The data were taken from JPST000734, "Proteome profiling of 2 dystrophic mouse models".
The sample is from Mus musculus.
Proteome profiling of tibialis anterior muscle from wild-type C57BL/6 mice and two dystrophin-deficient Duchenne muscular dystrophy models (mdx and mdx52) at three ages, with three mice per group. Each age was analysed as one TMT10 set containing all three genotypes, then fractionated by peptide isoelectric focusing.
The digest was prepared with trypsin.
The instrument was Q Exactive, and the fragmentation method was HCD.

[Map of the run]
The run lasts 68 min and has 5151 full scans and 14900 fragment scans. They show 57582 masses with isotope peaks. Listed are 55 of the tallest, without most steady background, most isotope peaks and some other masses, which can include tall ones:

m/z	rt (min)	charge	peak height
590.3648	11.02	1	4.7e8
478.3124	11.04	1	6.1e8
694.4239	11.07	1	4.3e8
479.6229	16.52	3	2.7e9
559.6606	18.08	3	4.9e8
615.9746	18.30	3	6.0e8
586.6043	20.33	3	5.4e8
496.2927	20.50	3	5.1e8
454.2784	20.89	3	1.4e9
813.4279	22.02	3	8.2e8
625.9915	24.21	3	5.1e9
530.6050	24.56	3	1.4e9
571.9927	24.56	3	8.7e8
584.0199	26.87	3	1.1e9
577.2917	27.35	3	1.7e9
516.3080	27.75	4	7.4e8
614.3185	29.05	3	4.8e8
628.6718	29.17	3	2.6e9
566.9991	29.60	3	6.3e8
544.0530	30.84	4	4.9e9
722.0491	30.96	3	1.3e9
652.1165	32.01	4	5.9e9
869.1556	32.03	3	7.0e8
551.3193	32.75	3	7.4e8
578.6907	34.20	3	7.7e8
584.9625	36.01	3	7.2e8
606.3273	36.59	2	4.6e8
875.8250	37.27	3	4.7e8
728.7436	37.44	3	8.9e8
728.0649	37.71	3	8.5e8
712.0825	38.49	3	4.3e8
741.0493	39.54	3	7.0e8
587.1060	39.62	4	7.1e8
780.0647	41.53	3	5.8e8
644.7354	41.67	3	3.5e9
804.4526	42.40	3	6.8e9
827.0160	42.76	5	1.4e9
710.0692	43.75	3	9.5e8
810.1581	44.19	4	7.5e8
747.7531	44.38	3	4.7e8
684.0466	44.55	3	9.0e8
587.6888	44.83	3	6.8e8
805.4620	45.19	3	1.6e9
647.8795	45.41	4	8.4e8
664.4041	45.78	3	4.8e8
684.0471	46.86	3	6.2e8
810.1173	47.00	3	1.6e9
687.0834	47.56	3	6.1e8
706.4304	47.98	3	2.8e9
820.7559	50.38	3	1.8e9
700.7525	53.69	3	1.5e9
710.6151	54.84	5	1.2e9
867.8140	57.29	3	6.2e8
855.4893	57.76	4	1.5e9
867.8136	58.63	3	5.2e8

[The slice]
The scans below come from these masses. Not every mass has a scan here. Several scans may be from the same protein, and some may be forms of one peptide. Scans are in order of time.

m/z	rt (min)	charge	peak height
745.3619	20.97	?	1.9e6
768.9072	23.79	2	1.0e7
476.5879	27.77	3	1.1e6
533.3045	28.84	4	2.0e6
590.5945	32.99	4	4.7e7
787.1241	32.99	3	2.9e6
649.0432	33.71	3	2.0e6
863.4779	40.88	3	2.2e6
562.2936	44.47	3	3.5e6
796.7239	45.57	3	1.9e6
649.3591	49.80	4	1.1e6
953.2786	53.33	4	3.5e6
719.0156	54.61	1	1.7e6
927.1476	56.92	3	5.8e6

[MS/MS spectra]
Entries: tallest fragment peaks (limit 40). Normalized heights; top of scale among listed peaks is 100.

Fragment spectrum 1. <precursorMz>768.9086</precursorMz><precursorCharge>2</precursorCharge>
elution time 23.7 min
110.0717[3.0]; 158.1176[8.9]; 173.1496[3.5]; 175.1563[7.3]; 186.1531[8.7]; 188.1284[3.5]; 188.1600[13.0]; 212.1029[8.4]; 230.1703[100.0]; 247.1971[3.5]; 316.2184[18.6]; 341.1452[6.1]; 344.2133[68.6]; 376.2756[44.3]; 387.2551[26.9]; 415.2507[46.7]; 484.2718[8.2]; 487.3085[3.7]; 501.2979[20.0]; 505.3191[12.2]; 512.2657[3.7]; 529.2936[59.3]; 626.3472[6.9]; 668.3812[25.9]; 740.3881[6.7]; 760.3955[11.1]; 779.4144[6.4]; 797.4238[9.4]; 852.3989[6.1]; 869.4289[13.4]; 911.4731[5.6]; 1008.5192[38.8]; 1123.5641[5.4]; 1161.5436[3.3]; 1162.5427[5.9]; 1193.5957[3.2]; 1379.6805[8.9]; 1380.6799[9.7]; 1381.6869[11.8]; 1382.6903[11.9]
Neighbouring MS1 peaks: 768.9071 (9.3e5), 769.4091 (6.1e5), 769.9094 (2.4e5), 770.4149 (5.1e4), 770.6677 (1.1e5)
Annotation:
212.1029 NP internal
230.1703 whole tag
316.2184 a1
341.1452 PNE internal
344.2133 b1
376.2756 y1
387.2551 a2
415.2507 b2
487.3085 y2-H2O
501.2979 a3
505.3191 y2
512.2657 b3-NH3
529.2936 b3
626.3472 b4
668.3812 y3
740.3881 b5
760.3955 prec-NH3 2+
779.4144 y4-H2O
797.4238 y4
852.3989 b6-NH3
869.4289 b6
911.4731 y5
1008.5192 y6
1161.5436 b8
1193.5957 y8
Possible identities:
1) [+229.1629]-NANPNEYEK[+229.1629] 0.99

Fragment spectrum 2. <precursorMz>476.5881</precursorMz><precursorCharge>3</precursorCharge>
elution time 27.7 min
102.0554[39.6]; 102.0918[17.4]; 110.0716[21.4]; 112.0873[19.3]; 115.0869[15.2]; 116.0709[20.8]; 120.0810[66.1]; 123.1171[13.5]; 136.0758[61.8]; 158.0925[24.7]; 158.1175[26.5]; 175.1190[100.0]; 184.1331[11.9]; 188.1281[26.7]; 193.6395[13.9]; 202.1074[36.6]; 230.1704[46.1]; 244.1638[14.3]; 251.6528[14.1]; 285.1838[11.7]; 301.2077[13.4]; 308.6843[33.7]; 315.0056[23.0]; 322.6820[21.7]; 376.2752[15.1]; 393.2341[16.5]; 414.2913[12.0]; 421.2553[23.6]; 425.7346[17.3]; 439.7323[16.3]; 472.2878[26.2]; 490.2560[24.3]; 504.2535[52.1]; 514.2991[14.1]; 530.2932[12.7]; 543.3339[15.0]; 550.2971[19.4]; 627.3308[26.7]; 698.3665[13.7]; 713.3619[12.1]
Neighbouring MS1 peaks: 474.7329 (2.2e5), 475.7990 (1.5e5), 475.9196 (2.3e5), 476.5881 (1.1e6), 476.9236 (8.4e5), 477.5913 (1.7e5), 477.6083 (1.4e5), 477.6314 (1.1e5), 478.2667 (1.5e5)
Annotation:
102.0554 immonium E
112.0873 immonium R-NH3
120.0810 immonium F
136.0758 immonium Y
158.0925 y1-NH3
175.1190 y1
193.6395 b1 2+
230.1704 whole tag
322.6820 b3 2+
421.2553 y3
439.7323 b5 2+
504.2535 b6 2+
550.2971 y4
698.3665 b4-NH3
713.3619 y5
Possible identities:
1) [+229.1629]-REEAYEFVR 0.99

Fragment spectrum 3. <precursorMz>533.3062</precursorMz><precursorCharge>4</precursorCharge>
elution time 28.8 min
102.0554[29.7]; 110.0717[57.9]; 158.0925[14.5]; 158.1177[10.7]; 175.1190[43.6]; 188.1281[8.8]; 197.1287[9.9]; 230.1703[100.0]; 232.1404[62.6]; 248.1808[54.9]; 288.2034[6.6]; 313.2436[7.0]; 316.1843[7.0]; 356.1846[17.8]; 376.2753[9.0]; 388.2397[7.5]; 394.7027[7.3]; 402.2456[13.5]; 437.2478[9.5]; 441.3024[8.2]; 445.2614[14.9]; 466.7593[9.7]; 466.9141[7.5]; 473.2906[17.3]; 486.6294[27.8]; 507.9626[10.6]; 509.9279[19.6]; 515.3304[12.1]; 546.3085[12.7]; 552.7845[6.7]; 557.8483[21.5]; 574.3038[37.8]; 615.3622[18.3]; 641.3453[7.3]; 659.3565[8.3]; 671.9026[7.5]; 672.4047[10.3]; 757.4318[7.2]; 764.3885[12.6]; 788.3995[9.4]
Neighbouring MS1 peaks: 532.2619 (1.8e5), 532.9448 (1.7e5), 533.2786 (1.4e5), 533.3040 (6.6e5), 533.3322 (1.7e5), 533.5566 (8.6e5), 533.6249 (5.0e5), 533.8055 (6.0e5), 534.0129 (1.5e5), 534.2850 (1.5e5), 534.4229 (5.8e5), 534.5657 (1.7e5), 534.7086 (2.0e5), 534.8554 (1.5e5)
Annotation:
102.0554 immonium E
158.0925 y1-NH3
175.1190 y1
230.1703 whole tag
288.2034 y2
394.7027 b5 2+
402.2456 y3
473.2906 b2
515.3304 y4
557.8483 y7 2+
615.3622 y8 2+
641.3453 b4-H2O
659.3565 b4
671.9026 y9 2+
672.4047 y9 2+ isotope
757.4318 y6
788.3995 b5
Possible identities:
1) K[+229.1629]DGEEIDK[+229.1629]NQINIR 0.55
2) [+229.1629]-KDGEEIDK[+229.1629]NQINIR 0.40
Localization is not certain.

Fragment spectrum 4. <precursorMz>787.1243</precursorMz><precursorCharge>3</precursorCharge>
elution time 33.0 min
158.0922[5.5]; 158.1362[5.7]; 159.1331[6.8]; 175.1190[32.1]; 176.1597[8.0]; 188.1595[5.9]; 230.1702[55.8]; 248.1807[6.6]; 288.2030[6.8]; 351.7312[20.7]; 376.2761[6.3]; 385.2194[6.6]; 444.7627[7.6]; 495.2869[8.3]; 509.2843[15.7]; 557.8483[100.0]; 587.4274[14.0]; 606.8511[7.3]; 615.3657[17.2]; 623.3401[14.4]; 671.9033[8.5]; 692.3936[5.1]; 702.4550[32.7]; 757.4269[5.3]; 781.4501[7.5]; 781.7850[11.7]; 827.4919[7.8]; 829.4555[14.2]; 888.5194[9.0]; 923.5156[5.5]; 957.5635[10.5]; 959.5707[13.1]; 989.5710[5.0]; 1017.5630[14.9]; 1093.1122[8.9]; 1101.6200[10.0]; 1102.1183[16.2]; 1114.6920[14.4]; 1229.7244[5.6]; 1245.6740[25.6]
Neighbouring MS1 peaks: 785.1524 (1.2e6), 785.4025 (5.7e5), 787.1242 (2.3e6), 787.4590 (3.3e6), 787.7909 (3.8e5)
Annotation:
158.0922 y1-NH3
175.1190 y1
230.1702 whole tag
288.2030 y2
351.7312 b2 2+
385.2194 y3-NH3
444.7627 b4 2+
509.2843 b5 2+
557.8483 y7 2+
587.4274 b1
606.8511 y8-NH3 2+
615.3657 y8 2+
623.3401 b7 2+
671.9033 y9 2+
702.4550 b2
757.4269 y6
781.4501 prec-NH3 3+
781.7850 prec-NH3 3+ isotope
829.4555 y12 2+
888.5194 b4
989.5710 a5
1017.5630 b5
1114.6920 y7
1229.7244 y8
1245.6740 b7
Possible identities:
1) [+229.1629]-K[+229.1629]DGEEIDK[+229.1629]NQINIR 0.99

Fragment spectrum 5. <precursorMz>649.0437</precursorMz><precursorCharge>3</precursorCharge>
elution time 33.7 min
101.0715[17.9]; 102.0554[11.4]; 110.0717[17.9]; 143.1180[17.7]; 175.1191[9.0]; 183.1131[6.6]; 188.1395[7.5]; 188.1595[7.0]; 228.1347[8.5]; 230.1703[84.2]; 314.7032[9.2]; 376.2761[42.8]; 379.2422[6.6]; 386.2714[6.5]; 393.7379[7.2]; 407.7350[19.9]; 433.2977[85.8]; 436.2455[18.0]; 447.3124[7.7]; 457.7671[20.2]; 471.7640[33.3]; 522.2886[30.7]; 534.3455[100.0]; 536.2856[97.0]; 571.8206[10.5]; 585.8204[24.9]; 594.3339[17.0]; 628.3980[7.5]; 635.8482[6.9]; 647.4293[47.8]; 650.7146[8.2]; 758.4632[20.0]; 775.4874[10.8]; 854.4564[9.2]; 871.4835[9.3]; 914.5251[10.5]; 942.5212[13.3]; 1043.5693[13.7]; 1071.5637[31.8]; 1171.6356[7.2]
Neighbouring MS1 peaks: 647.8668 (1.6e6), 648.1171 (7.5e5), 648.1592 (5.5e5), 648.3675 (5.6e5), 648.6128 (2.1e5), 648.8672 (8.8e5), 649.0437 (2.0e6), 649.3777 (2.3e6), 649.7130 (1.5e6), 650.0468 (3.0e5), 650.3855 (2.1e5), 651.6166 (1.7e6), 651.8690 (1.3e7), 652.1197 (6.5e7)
Annotation:
101.0715 immonium Q
102.0554 immonium E
228.1347 VQ internal
230.1703 whole tag
314.7032 b3 2+
376.2761 y1
379.2422 y5-H2O 2+
386.2714 b1
407.7350 b5 2+
433.2977 y2
436.2455 b6 2+
471.7640 b7 2+
534.3455 y3
536.2856 b8 2+
585.8204 b9 2+
628.3980 b3
647.4293 y4
758.4632 y5-NH3
775.4874 y5
854.4564 b6-NH3
871.4835 b6
914.5251 a7
942.5212 b7
1043.5693 a8
1071.5637 b8
Possible identities:
1) [+229.1629]-RLEGEGAEVQLTGK[+229.1629] 0.99

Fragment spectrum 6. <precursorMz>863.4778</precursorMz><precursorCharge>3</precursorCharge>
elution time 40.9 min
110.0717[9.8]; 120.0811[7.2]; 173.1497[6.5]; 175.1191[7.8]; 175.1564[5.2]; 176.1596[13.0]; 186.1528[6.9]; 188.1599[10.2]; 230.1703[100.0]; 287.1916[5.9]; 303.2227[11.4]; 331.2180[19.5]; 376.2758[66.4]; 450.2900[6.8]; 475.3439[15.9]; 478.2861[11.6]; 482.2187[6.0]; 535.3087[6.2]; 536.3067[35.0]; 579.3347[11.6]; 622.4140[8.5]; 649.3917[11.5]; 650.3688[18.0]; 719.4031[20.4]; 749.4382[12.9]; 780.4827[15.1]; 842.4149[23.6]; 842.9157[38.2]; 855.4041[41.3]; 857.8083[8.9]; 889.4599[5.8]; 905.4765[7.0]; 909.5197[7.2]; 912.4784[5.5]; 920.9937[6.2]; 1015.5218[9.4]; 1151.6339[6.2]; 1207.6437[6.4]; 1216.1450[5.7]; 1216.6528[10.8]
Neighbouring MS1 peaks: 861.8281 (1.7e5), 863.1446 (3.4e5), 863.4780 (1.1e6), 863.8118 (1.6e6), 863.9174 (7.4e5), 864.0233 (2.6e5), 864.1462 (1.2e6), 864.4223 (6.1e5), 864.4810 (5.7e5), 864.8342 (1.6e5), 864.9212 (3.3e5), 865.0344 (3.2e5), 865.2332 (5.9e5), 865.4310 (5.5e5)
Annotation:
120.0811 immonium F
230.1703 whole tag
303.2227 a1
331.2180 b1
376.2758 y1
450.2900 a2
475.3439 y2
478.2861 b2
579.3347 b3
622.4140 y3
650.3688 b4
719.4031 b9 2+
749.4382 b5
780.4827 y5
857.8083 prec-NH3 3+
909.5197 y6
1151.6339 y8
Possible identities:
1) [+229.1629]-TFTAVSEK[+229.1629]DNQEGTFVK[+229.1629] 0.99

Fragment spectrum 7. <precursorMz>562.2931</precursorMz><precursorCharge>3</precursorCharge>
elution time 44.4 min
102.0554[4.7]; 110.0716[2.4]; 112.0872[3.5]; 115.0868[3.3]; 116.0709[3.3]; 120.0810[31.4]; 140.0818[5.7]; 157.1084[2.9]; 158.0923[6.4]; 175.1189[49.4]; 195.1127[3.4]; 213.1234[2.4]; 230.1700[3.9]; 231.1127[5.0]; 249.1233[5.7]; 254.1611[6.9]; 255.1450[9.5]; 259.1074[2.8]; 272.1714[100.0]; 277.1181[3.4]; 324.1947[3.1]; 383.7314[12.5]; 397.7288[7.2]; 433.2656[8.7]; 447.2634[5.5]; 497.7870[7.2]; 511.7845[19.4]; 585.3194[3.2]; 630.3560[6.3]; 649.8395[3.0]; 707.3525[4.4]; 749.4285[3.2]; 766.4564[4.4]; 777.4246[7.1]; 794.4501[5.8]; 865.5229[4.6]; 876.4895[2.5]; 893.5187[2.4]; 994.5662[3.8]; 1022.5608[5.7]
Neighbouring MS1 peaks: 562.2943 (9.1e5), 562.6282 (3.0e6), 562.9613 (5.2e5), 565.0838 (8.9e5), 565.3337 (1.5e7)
Annotation:
102.0554 immonium E
112.0872 immonium R-NH3
120.0810 immonium F
157.1084 y1-H2O
158.0923 y1-NH3
175.1189 y1
230.1700 whole tag
249.1233 EF-CO internal
254.1611 y2-H2O
255.1450 y2-NH3
259.1074 EF-H2O internal
272.1714 y2
277.1181 EF internal
324.1947 b4 2+
397.7288 b5 2+
447.2634 b6 2+
511.7845 b7 2+
585.3194 b8 2+
630.3560 b4-NH3
649.8395 b9 2+
707.3525 b10 2+
766.4564 a5
777.4246 b5-NH3
794.4501 b5
865.5229 a6
876.4895 b6-NH3
893.5187 b6
994.5662 a7
1022.5608 b7
Possible identities:
1) [+229.1629]-RGFGFVEFEDPR 0.99

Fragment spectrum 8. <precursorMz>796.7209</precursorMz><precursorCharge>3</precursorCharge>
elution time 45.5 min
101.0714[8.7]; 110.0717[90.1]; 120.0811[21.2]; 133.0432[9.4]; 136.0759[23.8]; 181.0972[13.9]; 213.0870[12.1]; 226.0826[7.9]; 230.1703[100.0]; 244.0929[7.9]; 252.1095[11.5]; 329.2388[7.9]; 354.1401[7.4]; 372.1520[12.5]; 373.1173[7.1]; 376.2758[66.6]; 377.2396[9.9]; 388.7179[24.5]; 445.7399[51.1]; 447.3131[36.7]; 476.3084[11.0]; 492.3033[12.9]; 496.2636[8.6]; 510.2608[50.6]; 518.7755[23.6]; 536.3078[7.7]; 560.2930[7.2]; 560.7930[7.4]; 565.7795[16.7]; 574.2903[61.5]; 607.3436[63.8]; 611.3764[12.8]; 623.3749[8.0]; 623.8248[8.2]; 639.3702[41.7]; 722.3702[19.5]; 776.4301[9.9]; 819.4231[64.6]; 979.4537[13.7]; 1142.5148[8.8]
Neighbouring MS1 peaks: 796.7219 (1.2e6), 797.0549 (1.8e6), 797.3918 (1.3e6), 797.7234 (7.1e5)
Annotation:
101.0714 immonium Q
110.0717 immonium H
120.0811 immonium F
133.0432 immonium C(cam)
136.0759 immonium Y
213.0870 PD internal
226.0826 NE-H2O internal
230.1703 whole tag
244.0929 NE internal
354.1401 NEQ-H2O internal
372.1520 NEQ internal
373.1173 C[+57.0215]PD internal
376.2758 y1
377.2396 b1
388.7179 b4 2+
445.7399 b5 2+
447.3131 y2
476.3084 b2
510.2608 b6 2+
565.7795 b7-NH3 2+
574.2903 b7 2+
607.3436 y3
623.3749 b3
623.8248 b8 2+
722.3702 y4
776.4301 b4
819.4231 y5
979.4537 y6
1142.5148 y7
Possible identities:
1) [+229.1629]-FVFH[+15.9949]NEQVYC[+57.0215]PDC[+57.0215]AK[+229.1629] 0.35

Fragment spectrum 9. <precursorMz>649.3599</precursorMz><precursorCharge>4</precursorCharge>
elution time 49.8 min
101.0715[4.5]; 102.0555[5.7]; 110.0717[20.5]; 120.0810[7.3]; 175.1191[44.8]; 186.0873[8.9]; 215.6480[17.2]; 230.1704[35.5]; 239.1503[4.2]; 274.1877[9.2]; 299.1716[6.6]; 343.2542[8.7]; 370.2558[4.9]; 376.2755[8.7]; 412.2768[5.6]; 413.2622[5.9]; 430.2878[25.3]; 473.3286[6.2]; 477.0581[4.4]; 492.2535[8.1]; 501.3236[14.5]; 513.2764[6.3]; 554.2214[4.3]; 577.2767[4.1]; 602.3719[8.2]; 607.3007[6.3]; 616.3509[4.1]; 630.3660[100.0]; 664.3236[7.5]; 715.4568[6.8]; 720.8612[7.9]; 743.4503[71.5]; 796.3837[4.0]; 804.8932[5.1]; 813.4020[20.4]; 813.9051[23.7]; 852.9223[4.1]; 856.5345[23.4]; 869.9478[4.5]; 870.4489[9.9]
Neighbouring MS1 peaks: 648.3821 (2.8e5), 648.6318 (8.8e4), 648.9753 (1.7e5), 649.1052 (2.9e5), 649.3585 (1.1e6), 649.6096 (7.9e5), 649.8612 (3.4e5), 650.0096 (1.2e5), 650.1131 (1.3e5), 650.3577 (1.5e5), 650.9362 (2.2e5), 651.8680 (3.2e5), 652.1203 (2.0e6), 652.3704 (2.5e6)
Annotation:
101.0715 immonium Q
102.0555 immonium E
110.0717 immonium H
175.1191 y1
186.0873 GQ internal
215.6480 y3 2+
230.1704 whole tag
299.1716 LGQ internal
343.2542 b1
412.2768 b2-H2O
413.2622 y3-NH3
430.2878 b2
473.3286 a3
492.2535 y8 2+
501.3236 b3
602.3719 a4
607.3007 y10 2+
616.3509 y5
630.3660 b4
664.3236 y11 2+
715.4568 a5
720.8612 y12 2+
743.4503 b5
804.8932 y14-NH3 2+
813.4020 y14 2+
813.9051 y14 2+ isotope
856.5345 b6
869.9478 y15 2+
Possible identities:
1) [+229.1629]-LSAELLLGQLNTEHTEADVRR 0.99

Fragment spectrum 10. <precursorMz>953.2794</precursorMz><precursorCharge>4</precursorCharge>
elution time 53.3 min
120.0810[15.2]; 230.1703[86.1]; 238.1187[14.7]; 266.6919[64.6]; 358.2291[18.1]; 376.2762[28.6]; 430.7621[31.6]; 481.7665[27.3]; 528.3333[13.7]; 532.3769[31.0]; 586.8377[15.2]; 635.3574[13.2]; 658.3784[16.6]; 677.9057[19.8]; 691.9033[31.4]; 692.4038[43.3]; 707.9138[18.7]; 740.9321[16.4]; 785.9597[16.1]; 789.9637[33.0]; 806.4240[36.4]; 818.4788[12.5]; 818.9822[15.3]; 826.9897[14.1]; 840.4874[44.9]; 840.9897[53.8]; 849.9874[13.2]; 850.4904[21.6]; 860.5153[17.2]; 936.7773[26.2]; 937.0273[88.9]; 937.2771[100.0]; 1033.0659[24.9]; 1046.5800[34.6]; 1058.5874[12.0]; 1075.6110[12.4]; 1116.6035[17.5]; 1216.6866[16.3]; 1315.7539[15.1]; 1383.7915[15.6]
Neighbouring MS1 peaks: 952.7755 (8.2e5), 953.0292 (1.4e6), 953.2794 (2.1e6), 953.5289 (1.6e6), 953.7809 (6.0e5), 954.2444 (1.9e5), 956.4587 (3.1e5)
Annotation:
230.1703 whole tag
266.6919 y2 2+
358.2291 b1
376.2762 y1
430.7621 y6 2+
481.7665 b6 2+
528.3333 b3
532.3769 y2
586.8377 b8 2+
635.3574 b9 2+
658.3784 y11 2+
691.9033 b10 2+
692.4038 b10 2+ isotope
707.9138 y12 2+
785.9597 y14 2+
789.9637 b12 2+
806.4240 b5
840.4874 b13 2+
840.9897 y16-H2O 2+
849.9874 y16 2+
850.4904 y16 2+ isotope
860.5153 y6
1046.5800 y8
1058.5874 b7-NH3
1075.6110 b7
1216.6866 y10
1315.7539 y11
Possible identities:
1) [+229.1629]-QGLYDRLPPLPVTP[+15.9949]GMEGAGVVVAVGEGVGDRK[+229.1629] isolated at M+2 0.70
2) [+229.1629]-QGLYDRLPPLPVTPGM[+15.9949]EGAGVVVAVGEGVGDRK[+229.1629] isolated at M+2 0.30
Localization is not certain.

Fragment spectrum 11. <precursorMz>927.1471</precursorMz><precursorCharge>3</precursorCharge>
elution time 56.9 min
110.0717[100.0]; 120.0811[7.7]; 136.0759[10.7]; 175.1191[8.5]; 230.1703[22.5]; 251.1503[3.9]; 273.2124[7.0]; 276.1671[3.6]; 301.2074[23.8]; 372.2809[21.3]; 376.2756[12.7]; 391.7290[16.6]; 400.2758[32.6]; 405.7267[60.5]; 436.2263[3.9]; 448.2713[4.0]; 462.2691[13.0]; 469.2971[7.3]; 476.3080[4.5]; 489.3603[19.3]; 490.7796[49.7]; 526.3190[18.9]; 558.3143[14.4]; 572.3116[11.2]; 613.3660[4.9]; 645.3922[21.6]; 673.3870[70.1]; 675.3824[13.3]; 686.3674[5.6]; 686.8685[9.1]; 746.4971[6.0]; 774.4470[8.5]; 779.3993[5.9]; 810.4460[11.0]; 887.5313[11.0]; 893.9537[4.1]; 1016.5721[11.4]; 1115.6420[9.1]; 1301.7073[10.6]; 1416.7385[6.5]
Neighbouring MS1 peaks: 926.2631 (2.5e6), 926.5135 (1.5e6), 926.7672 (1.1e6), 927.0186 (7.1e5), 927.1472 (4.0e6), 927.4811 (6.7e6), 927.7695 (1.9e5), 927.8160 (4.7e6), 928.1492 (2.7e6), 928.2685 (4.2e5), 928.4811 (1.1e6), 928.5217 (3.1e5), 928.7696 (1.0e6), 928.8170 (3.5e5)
Annotation:
110.0717 immonium H
120.0811 immonium F
136.0759 immonium Y
175.1191 y1
230.1703 whole tag
273.2124 a1
276.1671 y2
301.2074 b1
372.2809 a2
400.2758 b2
675.3824 y6
774.4470 y7
887.5313 y8
1016.5721 y9
1115.6420 y10
1301.7073 y12
1416.7385 y13
Possible identities:
1) [+229.1629]-AVC[+57.0215]GFH[+15.9949]LGYLDGEVELVNSVVTR 0.65

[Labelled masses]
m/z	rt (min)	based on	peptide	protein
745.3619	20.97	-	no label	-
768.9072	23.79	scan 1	[+229.1629]-NANPNEYEK[+229.1629]	Mybpc1
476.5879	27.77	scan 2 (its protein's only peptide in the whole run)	[+229.1629]-REEAYEFVR	Naa16 (rests on one peptide)
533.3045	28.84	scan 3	K[+229.1629]DGEEIDK[+229.1629]NQINIR (site uncertain)	Mybpc1
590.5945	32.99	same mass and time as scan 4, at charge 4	[+229.1629]-K[+229.1629]DGEEIDK[+229.1629]NQINIR	Mybpc1
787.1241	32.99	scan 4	[+229.1629]-K[+229.1629]DGEEIDK[+229.1629]NQINIR	Mybpc1
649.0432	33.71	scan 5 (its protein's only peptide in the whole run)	[+229.1629]-RLEGEGAEVQLTGK[+229.1629]	Sdsl (rests on one peptide)
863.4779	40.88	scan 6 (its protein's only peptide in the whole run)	[+229.1629]-TFTAVSEK[+229.1629]DNQEGTFVK[+229.1629]	Blmh (rests on one peptide)
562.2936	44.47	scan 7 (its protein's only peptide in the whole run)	[+229.1629]-RGFGFVEFEDPR	Srsf5 (rests on one peptide)
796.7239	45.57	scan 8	[+229.1629]-FVFH[+15.9949]NEQVYC[+57.0215]PDC[+57.0215]AK[+229.1629] (only a guess)	Fhl1, if the peptide is right
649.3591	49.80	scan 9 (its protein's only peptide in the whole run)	[+229.1629]-LSAELLLGQLNTEHTEADVRR	Tab1 (rests on one peptide)
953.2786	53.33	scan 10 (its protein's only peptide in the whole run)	[+229.1629]-QGLYDRLPPLPVTP[+15.9949]GMEGAGVVVAVGEGVGDRK[+229.1629] isolated at M+2 (site uncertain)	Vat1 (rests on one peptide)
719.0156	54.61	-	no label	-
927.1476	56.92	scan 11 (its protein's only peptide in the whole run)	[+229.1629]-AVC[+57.0215]GFH[+15.9949]LGYLDGEVELVNSVVTR (uncertain)	Vat1, if the peptide is right (rests on one peptide)

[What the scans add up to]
- Scans 1, 3 and 4: 2 peptides of Myosin-binding protein C, slow-type (Mybpc1, A0A571BEN1). These scans cover residues 203-211 and 844-857 of its 1139 residues.